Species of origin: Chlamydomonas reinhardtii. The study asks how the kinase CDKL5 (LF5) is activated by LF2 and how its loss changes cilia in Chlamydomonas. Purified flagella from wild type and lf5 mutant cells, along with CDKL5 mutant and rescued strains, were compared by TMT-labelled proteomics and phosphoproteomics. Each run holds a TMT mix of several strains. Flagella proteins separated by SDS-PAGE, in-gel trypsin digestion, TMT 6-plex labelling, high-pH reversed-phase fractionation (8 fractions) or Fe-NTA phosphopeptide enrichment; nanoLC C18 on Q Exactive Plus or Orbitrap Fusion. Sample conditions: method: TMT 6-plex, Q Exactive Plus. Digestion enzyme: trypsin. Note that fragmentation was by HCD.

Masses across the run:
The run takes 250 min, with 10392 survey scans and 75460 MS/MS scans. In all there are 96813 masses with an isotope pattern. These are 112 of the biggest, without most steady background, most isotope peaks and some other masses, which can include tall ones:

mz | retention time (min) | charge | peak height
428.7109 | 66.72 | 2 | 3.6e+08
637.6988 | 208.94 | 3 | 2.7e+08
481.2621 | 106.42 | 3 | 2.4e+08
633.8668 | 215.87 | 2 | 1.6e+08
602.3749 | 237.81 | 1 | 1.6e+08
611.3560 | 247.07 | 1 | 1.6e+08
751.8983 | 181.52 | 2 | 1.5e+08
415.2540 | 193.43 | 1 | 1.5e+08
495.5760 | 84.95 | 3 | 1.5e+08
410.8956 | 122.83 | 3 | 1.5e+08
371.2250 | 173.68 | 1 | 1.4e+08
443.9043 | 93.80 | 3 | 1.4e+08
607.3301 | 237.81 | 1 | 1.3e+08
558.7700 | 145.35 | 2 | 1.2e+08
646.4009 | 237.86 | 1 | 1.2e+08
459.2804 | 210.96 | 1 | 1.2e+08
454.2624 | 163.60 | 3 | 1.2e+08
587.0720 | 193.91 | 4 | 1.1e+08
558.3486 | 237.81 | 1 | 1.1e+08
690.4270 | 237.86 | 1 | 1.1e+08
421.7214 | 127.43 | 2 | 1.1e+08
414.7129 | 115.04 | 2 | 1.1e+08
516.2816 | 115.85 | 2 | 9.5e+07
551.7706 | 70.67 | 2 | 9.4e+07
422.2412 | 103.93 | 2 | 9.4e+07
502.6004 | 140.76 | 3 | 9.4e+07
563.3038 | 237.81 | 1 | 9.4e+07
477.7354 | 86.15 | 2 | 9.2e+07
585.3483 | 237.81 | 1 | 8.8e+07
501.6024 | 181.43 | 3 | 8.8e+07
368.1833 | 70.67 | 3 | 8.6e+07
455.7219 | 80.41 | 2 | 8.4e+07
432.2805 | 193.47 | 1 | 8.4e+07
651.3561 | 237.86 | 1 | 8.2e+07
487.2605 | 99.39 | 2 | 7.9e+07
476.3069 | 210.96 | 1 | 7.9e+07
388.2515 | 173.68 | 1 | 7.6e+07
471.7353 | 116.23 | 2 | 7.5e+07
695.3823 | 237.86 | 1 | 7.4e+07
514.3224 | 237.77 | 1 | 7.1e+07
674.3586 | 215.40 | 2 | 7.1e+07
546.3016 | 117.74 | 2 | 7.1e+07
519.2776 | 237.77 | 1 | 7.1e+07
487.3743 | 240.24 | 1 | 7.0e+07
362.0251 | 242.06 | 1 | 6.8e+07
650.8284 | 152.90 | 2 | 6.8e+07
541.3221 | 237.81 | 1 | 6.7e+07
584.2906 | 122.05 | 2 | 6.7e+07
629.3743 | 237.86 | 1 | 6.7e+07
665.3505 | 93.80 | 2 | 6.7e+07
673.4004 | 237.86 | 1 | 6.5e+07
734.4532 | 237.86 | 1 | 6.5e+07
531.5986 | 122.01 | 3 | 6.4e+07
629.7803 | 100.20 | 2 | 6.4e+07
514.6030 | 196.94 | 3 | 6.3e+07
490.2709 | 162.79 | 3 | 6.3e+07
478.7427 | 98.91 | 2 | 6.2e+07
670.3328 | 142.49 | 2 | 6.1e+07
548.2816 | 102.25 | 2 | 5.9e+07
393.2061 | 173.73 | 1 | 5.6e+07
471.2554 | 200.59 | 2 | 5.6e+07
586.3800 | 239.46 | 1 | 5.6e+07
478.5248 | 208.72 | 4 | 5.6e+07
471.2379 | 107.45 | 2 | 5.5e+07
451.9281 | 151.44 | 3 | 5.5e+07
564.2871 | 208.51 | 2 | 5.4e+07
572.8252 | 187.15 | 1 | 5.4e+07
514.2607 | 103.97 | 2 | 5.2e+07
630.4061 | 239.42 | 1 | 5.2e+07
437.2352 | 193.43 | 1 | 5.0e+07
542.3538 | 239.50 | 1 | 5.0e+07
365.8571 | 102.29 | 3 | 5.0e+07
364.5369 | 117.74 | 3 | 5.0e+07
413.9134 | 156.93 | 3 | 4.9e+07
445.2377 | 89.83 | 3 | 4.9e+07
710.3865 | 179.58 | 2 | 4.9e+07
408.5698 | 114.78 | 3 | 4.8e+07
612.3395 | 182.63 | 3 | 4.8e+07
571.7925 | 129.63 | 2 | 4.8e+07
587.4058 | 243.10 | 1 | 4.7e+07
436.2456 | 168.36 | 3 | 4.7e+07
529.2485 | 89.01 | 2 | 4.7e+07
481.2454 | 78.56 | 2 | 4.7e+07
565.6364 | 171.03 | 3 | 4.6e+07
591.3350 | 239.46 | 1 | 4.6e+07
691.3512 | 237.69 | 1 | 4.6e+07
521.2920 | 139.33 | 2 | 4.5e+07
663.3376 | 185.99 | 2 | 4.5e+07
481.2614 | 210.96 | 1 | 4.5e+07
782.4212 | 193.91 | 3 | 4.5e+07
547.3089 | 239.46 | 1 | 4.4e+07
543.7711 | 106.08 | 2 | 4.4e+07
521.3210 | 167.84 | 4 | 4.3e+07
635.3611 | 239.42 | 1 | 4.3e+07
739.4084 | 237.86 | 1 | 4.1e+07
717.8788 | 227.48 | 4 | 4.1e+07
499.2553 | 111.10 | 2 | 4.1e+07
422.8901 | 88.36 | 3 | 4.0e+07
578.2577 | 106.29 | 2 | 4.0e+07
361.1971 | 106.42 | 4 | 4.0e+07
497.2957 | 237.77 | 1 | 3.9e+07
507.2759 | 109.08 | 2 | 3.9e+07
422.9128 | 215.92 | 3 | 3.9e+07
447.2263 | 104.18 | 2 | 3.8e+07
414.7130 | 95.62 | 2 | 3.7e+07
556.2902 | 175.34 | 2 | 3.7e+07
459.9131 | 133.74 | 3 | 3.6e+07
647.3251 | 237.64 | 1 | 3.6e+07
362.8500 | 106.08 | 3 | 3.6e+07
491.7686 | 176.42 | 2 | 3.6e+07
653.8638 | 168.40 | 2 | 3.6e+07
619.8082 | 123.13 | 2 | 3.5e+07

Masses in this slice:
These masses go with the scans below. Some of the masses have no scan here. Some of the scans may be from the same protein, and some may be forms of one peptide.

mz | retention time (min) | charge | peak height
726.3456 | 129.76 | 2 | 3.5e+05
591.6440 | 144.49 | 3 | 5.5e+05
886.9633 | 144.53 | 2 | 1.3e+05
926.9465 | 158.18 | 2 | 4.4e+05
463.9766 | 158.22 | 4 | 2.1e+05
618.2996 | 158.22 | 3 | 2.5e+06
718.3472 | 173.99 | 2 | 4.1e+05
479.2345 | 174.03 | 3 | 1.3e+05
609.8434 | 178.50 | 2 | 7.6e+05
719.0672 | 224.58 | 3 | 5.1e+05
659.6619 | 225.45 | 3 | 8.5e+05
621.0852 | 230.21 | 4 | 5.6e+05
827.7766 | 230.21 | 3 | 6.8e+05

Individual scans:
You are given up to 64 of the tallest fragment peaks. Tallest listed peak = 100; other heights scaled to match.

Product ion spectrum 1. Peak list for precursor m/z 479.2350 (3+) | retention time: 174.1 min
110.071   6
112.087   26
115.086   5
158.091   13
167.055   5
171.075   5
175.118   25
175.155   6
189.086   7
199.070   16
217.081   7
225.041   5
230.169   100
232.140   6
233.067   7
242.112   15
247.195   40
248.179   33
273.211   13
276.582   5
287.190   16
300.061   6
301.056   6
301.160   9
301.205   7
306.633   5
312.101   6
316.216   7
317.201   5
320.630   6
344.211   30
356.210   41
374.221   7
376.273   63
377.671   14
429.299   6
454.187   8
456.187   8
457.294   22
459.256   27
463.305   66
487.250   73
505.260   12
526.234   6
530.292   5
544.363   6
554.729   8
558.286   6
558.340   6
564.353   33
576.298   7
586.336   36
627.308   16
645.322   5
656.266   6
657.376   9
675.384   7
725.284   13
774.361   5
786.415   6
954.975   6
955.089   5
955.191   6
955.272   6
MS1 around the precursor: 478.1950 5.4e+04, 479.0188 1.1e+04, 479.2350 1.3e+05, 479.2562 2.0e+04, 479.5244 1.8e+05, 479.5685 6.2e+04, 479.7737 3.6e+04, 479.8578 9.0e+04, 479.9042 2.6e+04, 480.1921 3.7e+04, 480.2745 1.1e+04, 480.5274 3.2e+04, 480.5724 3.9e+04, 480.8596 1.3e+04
Best candidate: [+229.1629]-GS[+79.9663]MASETSK[+229.1629]
Confidence: 90%
Other possibilities: [+229.1629]-GSMAS[+79.9663]ETSK[+229.1629] [10%]
Localization is not certain.
From: Fungal lipase-type domain-containing protein (CHLRE_09g390615v5, A0A2K3DE56)
Peaks accounted for (best match):
mz,ion
230.169,whole tag
287.190,b1
356.210,b2-H3PO4
376.273,y1
454.187,b2
463.305,y2
487.250,b3-H3PO4
558.286,b4-H3PO4
564.353,y3
645.322,b5-H3PO4
656.266,b4
675.384,y4-H2O
725.284,b5-H2O
774.361,b6-H3PO4

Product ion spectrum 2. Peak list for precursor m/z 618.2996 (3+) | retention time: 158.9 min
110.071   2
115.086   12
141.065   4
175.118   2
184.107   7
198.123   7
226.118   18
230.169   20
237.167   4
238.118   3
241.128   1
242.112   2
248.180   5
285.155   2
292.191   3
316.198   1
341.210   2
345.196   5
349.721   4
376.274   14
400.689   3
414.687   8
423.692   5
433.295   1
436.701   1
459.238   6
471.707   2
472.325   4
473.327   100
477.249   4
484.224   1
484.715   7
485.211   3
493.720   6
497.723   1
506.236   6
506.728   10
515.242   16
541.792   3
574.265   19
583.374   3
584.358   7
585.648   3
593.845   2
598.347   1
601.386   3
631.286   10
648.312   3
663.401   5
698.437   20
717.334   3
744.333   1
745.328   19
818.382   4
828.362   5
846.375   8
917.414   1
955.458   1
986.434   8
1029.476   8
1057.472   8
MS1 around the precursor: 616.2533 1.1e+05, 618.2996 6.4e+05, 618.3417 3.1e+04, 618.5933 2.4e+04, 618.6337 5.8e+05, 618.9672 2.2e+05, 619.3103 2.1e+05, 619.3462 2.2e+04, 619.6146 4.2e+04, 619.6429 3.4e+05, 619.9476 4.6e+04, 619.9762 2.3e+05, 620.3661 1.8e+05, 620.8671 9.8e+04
Best candidate: [+229.1629]-DGGDGNTAS[+79.9663]APQPK[+229.1629]
Confidence: 99%
From: Fungal lipase-type domain-containing protein (CHLRE_09g390615v5, A0A2K3DE56)
Peaks accounted for:
mz,ion
198.123,internal PQ-CO
226.118,internal PQ
230.169,whole tag
237.167,y2++
341.210,y4-NH3++
345.196,b1
349.721,y4++
376.274,y1
459.238,b3
473.327,y2
574.265,b4
583.374,y3-H2O
584.358,y3-NH3
601.386,y3
631.286,b5
698.437,y4
717.334,y12-H2O++
745.328,b6
818.382,a7
828.362,b7-H2O
846.375,b7
917.414,b8
986.434,b9-H3PO4
1057.472,b10-H3PO4

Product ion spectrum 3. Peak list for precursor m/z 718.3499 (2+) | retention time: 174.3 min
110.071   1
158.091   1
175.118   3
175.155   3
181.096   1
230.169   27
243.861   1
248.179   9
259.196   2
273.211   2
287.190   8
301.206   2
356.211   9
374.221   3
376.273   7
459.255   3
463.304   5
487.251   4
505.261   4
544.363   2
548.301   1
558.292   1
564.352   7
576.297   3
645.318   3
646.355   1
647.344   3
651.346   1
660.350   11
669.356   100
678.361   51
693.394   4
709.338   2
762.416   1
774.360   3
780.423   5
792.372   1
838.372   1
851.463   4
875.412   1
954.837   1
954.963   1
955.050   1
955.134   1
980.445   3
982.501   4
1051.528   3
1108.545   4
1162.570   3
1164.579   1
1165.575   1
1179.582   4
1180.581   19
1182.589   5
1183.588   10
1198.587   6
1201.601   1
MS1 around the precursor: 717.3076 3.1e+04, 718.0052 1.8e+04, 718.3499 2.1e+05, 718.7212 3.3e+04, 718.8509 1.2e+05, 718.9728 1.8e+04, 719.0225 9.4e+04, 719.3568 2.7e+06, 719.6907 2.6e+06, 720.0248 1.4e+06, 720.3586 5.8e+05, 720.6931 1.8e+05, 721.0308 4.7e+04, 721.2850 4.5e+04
The same neutral mass as scan 1, in a different charge state and at about the same time. Shared peaks include scan 1's b1, y1, y2 and y3.
Best candidate: [+229.1629]-GS[+79.9663]MASETSK[+229.1629]
Confidence: 85%
Other possibilities: [+229.1629]-GSMAS[+79.9663]ETSK[+229.1629] [10%]
Localization is not certain.
From: Fungal lipase-type domain-containing protein (CHLRE_09g390615v5, A0A2K3DE56)
Peaks accounted for (best match):
mz,ion
230.169,whole tag
259.196,a1
287.190,b1
356.211,b2-H3PO4
376.273,y1
463.304,y2
487.251,b3-H3PO4
558.292,b4-H3PO4
564.352,y3
645.318,b5-H3PO4
669.356,parent-H3PO4++
693.394,y4
709.338,parent-H2O++
762.416,y5-H2O
774.360,b6-H3PO4
780.423,y5
851.463,y6
875.412,b7-H3PO4
982.501,y7
1051.528,y8-H3PO4

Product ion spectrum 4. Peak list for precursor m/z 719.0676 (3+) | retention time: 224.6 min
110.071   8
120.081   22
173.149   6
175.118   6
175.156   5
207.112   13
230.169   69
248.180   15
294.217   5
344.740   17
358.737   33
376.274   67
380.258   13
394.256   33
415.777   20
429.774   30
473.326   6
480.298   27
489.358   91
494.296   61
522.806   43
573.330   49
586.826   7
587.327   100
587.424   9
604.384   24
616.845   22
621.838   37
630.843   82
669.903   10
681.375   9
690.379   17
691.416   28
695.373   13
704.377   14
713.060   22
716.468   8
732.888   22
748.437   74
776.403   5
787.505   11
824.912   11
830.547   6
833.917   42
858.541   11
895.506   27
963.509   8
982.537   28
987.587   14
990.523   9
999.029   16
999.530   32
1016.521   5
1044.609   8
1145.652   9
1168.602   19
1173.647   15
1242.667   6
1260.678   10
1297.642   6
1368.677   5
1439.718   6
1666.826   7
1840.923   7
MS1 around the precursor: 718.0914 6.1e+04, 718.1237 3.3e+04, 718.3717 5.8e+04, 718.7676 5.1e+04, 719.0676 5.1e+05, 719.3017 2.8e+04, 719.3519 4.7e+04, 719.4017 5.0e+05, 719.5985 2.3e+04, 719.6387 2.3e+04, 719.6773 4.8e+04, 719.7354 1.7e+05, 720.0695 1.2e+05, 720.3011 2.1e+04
Best candidate: [+229.1629]-K[+229.1629]EAAEGESFGSDLK[+229.1629]
Confidence: 99%
From: Fungal lipase-type domain-containing protein (CHLRE_09g390615v5, A0A2K3DE56)
Peaks accounted for:
mz,ion
120.081,imm(F)
230.169,whole tag
294.217,b1++
358.737,b2++
376.274,y1
394.256,b3++
429.774,b4++
489.358,y2
494.296,b5++
522.806,b6++
587.327,b7++
587.424,b1
604.384,y3
621.838,b8-H2O++
630.843,b8++
691.416,y4
695.373,b9-H2O++
704.377,b9++
713.060,parent-H2O+++
716.468,b2
732.888,b10++
748.437,y5
776.403,b11++
787.505,b3
824.912,b12-H2O++
830.547,a4
833.917,b12++
858.541,b4
895.506,y6
982.537,y7
987.587,b5
1044.609,b6
1145.652,a7
1168.602,y9
1173.647,b7
1242.667,b8-H2O
1260.678,b8
1297.642,y10
1368.677,y11
1439.718,y12
1666.826,b12

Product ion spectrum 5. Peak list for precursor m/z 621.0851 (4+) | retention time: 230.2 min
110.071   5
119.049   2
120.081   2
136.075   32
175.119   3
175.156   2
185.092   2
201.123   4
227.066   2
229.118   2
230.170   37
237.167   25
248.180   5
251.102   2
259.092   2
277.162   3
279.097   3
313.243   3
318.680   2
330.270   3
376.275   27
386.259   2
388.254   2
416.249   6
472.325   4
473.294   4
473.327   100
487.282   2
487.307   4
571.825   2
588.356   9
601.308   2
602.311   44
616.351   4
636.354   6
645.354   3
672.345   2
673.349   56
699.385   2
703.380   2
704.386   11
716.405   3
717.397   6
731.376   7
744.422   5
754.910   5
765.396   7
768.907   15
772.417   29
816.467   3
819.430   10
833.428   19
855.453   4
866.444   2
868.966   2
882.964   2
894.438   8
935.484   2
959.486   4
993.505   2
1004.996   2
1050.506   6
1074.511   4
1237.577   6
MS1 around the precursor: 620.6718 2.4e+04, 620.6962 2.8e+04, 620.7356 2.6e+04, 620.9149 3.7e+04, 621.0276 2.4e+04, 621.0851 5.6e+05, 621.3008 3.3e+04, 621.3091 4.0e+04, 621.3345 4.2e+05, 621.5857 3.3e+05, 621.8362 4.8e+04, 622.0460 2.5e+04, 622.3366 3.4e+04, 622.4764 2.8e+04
Best candidate: [+229.1629]-WADAVYDK[+229.1629]EEVEDPK[+229.1629]
Confidence: 99%
From: Fungal lipase-type domain-containing protein (CHLRE_09g390615v5, A0A2K3DE56)
Peaks accounted for:
mz,ion
136.075,imm(Y)
201.123,internal EV-CO
229.118,internal EV
230.170,whole tag
237.167,y2++
251.102,internal YD-CO
259.092,internal EE
279.097,internal YD
376.275,y1
388.254,a1
416.249,b1
473.294,internal DK[+229.1629]
473.327,y2
487.282,b2
487.307,internal K[+229.1629]E
588.356,y3
602.311,b3
616.351,internal K[+229.1629]EE
636.354,internal YDK[+229.1629]
645.354,a4
673.349,b4
699.385,y4-H2O
704.386,b8++
716.405,y8++
717.397,y4
731.376,internal DK[+229.1629]EE
744.422,a5
765.396,internal YDK[+229.1629]E
768.907,b9++
772.417,b5
816.467,y5
833.428,b10++
855.453,y10++
882.964,b11++
935.484,b6
1004.996,b13++
1050.506,b7

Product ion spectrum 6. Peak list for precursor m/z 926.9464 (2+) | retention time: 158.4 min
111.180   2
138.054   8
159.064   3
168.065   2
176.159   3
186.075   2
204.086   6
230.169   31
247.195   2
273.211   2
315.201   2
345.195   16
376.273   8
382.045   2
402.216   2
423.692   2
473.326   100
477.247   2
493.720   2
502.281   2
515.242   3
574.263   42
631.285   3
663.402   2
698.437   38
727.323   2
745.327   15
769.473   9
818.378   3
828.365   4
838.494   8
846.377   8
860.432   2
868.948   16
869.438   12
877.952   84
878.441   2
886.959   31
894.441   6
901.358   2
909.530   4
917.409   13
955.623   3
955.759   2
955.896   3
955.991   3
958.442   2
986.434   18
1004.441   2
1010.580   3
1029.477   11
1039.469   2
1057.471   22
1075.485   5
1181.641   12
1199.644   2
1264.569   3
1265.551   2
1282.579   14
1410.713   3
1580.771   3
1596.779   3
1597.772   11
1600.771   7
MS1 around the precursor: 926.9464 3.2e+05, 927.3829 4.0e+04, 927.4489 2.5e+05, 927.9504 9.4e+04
The same neutral mass as scan 2, at another charge and at about the same time. The peaks in common include scan 2's b4, b5, b6, b7, b8, y1, y2 and y4.
Best candidate: [+229.1629]-DGGDGNTAS[+79.9663]APQPK[+229.1629]
Confidence: 99%
From: Fungal lipase-type domain-containing protein (CHLRE_09g390615v5, A0A2K3DE56)
Peaks accounted for:
mz,ion
230.169,whole tag
345.195,b1
376.273,y1
402.216,b2
473.326,y2
574.263,b4
631.285,b5
698.437,y4
727.323,b6-H2O
745.327,b6
769.473,y5
818.378,a7
828.365,b7-H2O
838.494,y6-H3PO4
846.377,b7
877.952,parent-H3PO4++
909.530,y7-H3PO4
917.409,b8
986.434,b9-H3PO4
1010.580,y8-H3PO4
1057.471,b10-H3PO4
1181.641,y10-H3PO4
1282.579,b12-H3PO4
1410.713,y13-H3PO4

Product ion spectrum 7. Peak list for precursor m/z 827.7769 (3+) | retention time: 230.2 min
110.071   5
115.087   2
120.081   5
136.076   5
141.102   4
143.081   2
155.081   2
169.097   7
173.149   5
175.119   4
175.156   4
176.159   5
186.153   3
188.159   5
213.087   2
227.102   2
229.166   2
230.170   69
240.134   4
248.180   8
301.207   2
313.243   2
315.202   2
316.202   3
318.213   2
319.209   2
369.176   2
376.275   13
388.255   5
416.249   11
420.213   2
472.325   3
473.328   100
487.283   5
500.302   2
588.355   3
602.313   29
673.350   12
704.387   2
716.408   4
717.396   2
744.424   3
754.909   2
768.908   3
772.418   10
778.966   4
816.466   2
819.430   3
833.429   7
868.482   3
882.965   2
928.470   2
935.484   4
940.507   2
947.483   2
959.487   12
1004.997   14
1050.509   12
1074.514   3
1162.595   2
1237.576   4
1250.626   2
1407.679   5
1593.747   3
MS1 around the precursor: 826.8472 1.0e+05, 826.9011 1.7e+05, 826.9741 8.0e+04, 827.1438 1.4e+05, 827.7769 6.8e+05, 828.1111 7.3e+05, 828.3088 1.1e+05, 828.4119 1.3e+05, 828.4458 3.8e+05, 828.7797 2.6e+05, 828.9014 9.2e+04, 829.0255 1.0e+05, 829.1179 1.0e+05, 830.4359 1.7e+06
Same neutral mass as scan 5, at another charge and at about the same time. Recurring here: scan 5's b11++, b13++, y1, y2, y3, y4, y5 and y8++.
Best candidate: [+229.1629]-WADAVYDK[+229.1629]EEVEDPK[+229.1629]
Confidence: 99%
From: Fungal lipase-type domain-containing protein (CHLRE_09g390615v5, A0A2K3DE56)
Peaks accounted for:
mz,ion
136.076,imm(Y)
213.087,internal DP
230.170,whole tag
376.275,y1
388.255,a1
416.249,b1
473.328,y2
487.283,b2
588.355,y3
602.313,b3
673.350,b4
704.387,b8++
716.408,y8++
717.396,y4
744.424,a5
768.908,b9++
772.418,b5
816.466,y5
833.429,b10++
882.965,b11++
935.484,b6
940.507,y12++
947.483,b12++
1004.997,b13++
1050.509,b7

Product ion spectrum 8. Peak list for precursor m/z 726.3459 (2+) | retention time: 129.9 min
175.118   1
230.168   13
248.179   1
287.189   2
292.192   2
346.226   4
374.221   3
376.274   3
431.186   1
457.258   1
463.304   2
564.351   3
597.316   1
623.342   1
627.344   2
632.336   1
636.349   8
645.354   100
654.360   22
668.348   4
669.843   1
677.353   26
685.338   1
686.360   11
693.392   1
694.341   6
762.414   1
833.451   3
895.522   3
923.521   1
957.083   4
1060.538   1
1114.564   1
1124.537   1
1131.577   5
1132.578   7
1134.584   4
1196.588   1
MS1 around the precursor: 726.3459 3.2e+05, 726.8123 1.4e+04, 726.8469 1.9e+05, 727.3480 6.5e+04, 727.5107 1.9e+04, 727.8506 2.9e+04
Compared with scan 3, the neutral mass is about 15.99 Da heavier. The peaks in common include that scan's b1, y1, y2, y3 and y4.
Best candidate: [+229.1629]-GSM[+15.9949]AS[+79.9663]ETSK[+229.1629]
Confidence: 99%
From: Fungal lipase-type domain-containing protein (CHLRE_09g390615v5, A0A2K3DE56)
Peaks accounted for:
mz,ion
230.168,whole tag
287.189,b1
346.226,a2
374.221,b2
376.274,y1
457.258,b3-CH4SO
463.304,y2
564.351,y3
677.353,parent-H3PO4++
693.392,y4
694.341,parent-CH4SO++
762.414,y5-H3PO4
833.451,y6-H3PO4

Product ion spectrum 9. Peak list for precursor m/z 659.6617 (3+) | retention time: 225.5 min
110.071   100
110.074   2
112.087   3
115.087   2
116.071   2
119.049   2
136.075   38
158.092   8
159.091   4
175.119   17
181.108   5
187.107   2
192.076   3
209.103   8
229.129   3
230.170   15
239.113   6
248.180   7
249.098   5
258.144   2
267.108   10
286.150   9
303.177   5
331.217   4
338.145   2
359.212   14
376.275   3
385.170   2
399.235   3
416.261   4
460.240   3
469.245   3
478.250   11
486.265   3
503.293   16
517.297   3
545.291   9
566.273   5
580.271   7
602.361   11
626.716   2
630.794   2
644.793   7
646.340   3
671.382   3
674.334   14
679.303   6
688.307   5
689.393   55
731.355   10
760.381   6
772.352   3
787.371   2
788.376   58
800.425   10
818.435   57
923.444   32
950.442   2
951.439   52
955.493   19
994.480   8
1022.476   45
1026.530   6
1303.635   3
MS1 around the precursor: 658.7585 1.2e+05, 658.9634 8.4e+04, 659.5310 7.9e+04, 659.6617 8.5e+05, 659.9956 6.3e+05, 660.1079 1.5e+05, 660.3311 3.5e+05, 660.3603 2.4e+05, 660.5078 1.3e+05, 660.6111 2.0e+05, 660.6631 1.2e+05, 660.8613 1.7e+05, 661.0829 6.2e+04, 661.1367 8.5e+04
Best candidate: [+229.1629]-EWEGGYAHESVSLGAR
Confidence: 99%
From: Fungal lipase-type domain-containing protein (CHLRE_09g390615v5, A0A2K3DE56)
Peaks accounted for:
mz,ion
110.071,imm(H)
112.087,imm(R-NH3)
136.075,imm(Y)
158.092,y1-NH3
159.091,imm(W)
175.119,y1
181.108,internal AH-CO
187.107,internal SV
209.103,internal AH
229.129,y2-NH3
230.170,whole tag
239.113,internal HE-CO
249.098,internal HE-H2O
258.144,internal SLG
267.108,internal HE
286.150,y3-NH3
303.177,y3
331.217,a1
338.145,internal AHE
359.212,b1
399.235,y4-NH3
416.261,y4
469.245,y9-H2O++
478.250,y9++
486.265,y5-NH3
503.293,y5
517.297,a2
545.291,b2
580.271,b8++
602.361,y6
644.793,b9++
646.340,a3
671.382,y7-H2O
674.334,b3
679.303,b10-H2O++
688.307,b10++
689.393,y7
731.355,b4
760.381,a5
772.352,b12-H2O++
788.376,b5
800.425,y8-H2O
818.435,y8
923.444,a6
951.439,b6
955.493,y9
994.480,a7
1022.476,b7
1026.530,y10
1303.635,y13

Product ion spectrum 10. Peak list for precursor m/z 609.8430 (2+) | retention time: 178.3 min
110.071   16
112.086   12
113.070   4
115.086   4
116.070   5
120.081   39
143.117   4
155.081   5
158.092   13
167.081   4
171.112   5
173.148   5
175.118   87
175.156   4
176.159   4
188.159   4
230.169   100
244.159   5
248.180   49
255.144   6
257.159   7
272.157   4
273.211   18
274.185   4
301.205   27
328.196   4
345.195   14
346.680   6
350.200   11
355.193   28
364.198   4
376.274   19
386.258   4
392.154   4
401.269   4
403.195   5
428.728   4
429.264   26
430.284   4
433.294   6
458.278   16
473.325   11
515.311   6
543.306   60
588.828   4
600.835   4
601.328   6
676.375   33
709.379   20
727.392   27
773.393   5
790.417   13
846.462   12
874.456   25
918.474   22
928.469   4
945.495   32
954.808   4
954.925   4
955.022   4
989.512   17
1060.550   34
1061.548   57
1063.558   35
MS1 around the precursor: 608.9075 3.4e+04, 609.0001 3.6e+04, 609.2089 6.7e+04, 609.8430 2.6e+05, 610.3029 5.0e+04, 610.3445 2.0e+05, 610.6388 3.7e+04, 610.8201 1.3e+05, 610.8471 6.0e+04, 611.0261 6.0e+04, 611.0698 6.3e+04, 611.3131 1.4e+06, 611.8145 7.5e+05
Best candidate: [+229.1629]-AQNPSFAVR
Confidence: 99%
From: Fungal lipase-type domain-containing protein (CHLRE_09g390615v5, A0A2K3DE56)
Peaks accounted for:
mz,ion
112.086,imm(R-NH3)
120.081,imm(F)
143.117,internal AV-CO
158.092,y1-NH3
171.112,internal AV
175.118,y1
230.169,whole tag
257.159,y2-NH3
273.211,a1
274.185,y2
301.205,b1
328.196,y3-NH3
401.269,a2
403.195,internal PSFA
429.264,b2
515.311,a3
543.306,b3
600.835,parent-H2O++
601.328,parent-NH3++
676.375,y6
709.379,b5-H2O
727.392,b5
773.393,y7-NH3
790.417,y7
846.462,a6
874.456,b6
918.474,y8
928.469,b7-NH3
945.495,b7

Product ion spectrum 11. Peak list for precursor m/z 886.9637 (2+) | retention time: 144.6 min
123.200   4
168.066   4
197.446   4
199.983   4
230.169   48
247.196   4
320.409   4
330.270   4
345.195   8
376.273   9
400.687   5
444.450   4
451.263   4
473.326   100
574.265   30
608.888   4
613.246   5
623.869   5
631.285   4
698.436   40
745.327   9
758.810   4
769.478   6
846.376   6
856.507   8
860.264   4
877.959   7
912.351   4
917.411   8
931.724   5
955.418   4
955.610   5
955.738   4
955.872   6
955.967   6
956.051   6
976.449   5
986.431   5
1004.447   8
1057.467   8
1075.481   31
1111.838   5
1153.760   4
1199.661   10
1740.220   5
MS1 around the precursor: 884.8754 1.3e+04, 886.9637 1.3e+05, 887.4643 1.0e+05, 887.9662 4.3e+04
Relative to scan 2, this peptide measures about 79.96 Da lighter. Recurring here: scan 2's b4, b5, b6, b7, b8, y1, y2 and y4.
Best candidate: [+229.1629]-DGGDGNTASAPQPK[+229.1629]
Confidence: 99%
From: Fungal lipase-type domain-containing protein (CHLRE_09g390615v5, A0A2K3DE56)
Peaks accounted for:
mz,ion
230.169,whole tag
345.195,b1
376.273,y1
473.326,y2
574.265,b4
631.285,b5
698.436,y4
745.327,b6
769.478,y5
846.376,b7
856.507,y6
877.959,parent-H2O++
917.411,b8
976.449,a9
986.431,b9-H2O
1004.447,b9
1057.467,b10-H2O
1075.481,b10
1199.661,y10

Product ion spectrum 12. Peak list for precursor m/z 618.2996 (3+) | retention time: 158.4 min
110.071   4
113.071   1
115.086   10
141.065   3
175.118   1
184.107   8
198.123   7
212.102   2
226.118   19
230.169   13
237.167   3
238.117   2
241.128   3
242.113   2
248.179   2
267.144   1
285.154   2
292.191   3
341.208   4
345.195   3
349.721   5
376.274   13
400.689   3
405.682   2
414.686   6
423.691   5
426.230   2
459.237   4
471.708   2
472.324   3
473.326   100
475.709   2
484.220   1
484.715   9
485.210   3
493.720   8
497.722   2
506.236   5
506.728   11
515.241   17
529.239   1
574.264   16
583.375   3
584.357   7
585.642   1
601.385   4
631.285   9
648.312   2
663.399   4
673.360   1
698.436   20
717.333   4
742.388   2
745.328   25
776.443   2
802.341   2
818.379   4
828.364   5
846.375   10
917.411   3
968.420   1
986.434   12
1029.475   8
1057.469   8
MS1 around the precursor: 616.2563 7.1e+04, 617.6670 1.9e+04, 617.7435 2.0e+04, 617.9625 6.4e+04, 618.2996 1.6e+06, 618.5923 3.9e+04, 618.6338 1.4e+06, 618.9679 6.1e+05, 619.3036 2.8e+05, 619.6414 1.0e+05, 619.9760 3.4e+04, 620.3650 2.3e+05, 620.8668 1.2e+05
Same precursor as scan 2. Recurring here: scan 2's b7, b8, y1, y2, y2++, y3, y4 and y4++.
Best candidate: [+229.1629]-DGGDGNTAS[+79.9663]APQPK[+229.1629]
Confidence: 99%
From: Fungal lipase-type domain-containing protein (CHLRE_09g390615v5, A0A2K3DE56)
Peaks accounted for:
mz,ion
198.123,internal PQ-CO
226.118,internal PQ
230.169,whole tag
237.167,y2++
341.208,y4-NH3++
345.195,b1
349.721,y4++
376.274,y1
459.237,b3
473.326,y2
574.264,b4
583.375,y3-H2O
584.357,y3-NH3
585.642,parent-H3PO4+++
601.385,y3
631.285,b5
698.436,y4
717.333,y12-H2O++
745.328,b6
818.379,a7
828.364,b7-H2O
846.375,b7
917.411,b8
986.434,b9-H3PO4
1057.469,b10-H3PO4

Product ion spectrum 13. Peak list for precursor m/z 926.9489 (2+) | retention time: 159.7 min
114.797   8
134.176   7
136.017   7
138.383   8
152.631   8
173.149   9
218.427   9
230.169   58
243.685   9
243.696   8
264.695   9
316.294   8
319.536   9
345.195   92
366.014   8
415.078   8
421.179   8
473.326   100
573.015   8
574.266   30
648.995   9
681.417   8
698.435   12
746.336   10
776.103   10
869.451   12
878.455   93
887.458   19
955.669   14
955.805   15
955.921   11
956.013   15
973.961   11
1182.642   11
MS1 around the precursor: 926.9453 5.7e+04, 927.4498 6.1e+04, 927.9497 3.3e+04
Best candidate: [+229.1629]-DGGDGNT[+79.9663]ASAPQPK[+229.1629]
Confidence: 50%
Other possibilities: [+229.1629]-DGGDGNTAS[+79.9663]APQPK[+229.1629] [40%]
Localization is not certain.
From: Fungal lipase-type domain-containing protein (CHLRE_09g390615v5, A0A2K3DE56)
Peaks accounted for (best match):
mz,ion
230.169,whole tag
345.195,b1
473.326,y2
574.266,b4
681.417,y4-NH3
698.435,y4
746.336,y13-NH3++

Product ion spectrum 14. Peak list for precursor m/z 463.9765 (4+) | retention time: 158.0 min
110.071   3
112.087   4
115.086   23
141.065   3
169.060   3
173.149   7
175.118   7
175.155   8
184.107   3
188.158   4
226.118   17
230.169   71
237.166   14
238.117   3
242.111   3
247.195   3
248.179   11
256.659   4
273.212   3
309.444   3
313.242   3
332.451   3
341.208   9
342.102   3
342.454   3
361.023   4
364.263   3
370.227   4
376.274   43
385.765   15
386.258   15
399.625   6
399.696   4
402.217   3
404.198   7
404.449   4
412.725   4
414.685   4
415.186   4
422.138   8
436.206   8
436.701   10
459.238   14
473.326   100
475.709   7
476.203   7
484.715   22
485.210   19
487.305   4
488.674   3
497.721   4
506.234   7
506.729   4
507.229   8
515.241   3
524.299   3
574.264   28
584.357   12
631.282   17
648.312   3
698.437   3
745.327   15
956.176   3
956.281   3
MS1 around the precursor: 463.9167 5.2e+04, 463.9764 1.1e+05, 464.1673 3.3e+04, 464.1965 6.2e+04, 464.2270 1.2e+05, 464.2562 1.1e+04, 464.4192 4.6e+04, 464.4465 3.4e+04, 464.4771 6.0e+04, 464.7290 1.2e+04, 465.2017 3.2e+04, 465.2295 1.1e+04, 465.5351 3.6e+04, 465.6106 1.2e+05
Same neutral mass as scan 2, in a different charge state. A modification may sit on another residue here, which would move the fragments between the two sites. Recurring here: that scan's b3, b4, b5, b6, y1, y2, y2++ and y4.
Best candidate: [+229.1629]-DGGDGNT[+79.9663]ASAPQPK[+229.1629]
Confidence: 55%
Other possibilities: [+229.1629]-DGGDGNTAS[+79.9663]APQPK[+229.1629] [45%]
Localization is not certain.
From: Fungal lipase-type domain-containing protein (CHLRE_09g390615v5, A0A2K3DE56)
Peaks accounted for (best match):
mz,ion
230.169,whole tag
237.166,y2++
341.208,y4-NH3++
376.274,y1
402.217,b2
459.238,b3
473.326,y2
574.264,b4
584.357,y3-NH3
631.282,b5
698.437,y4
745.327,b6

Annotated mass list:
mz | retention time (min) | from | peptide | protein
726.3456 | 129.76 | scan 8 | [+229.1629]-GSM[+15.9949]AS[+79.9663]ETSK[+229.1629] | Fungal lipase-type domain-containing protein (A0A2K3DE56)
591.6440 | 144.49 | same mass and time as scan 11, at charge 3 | [+229.1629]-DGGDGNTASAPQPK[+229.1629] | Fungal lipase-type domain-containing protein (A0A2K3DE56)
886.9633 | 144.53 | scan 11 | [+229.1629]-DGGDGNTASAPQPK[+229.1629] | Fungal lipase-type domain-containing protein (A0A2K3DE56)
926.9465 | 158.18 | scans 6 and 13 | [+229.1629]-DGGDGNTAS[+79.9663]APQPK[+229.1629] | Fungal lipase-type domain-containing protein (A0A2K3DE56)
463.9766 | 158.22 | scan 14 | [+229.1629]-DGGDGNT[+79.9663]ASAPQPK[+229.1629] (site uncertain) | Fungal lipase-type domain-containing protein (A0A2K3DE56)
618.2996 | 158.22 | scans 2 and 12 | [+229.1629]-DGGDGNTAS[+79.9663]APQPK[+229.1629] | Fungal lipase-type domain-containing protein (A0A2K3DE56)
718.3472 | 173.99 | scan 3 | [+229.1629]-GS[+79.9663]MASETSK[+229.1629] (site uncertain) | Fungal lipase-type domain-containing protein (A0A2K3DE56)
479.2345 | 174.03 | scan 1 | [+229.1629]-GS[+79.9663]MASETSK[+229.1629] (site uncertain) | Fungal lipase-type domain-containing protein (A0A2K3DE56)
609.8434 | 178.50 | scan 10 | [+229.1629]-AQNPSFAVR | Fungal lipase-type domain-containing protein (A0A2K3DE56)
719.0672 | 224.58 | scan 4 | [+229.1629]-K[+229.1629]EAAEGESFGSDLK[+229.1629] | Fungal lipase-type domain-containing protein (A0A2K3DE56)
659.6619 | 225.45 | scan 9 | [+229.1629]-EWEGGYAHESVSLGAR | Fungal lipase-type domain-containing protein (A0A2K3DE56)
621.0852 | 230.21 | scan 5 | [+229.1629]-WADAVYDK[+229.1629]EEVEDPK[+229.1629] | Fungal lipase-type domain-containing protein (A0A2K3DE56)
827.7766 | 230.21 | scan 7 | [+229.1629]-WADAVYDK[+229.1629]EEVEDPK[+229.1629] | Fungal lipase-type domain-containing protein (A0A2K3DE56)

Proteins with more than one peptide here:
- Scans 1, 2, 3, 4, 5, 6, 7, 8, 9, 10, 11, 12, 13 and 14: 6 peptides of Fungal lipase-type domain-containing protein (CHLRE_09g390615v5, A0A2K3DE56). These scans cover residues 11-38, 134-148, 217-232, 247-255 and 444-452 of its 483 residues.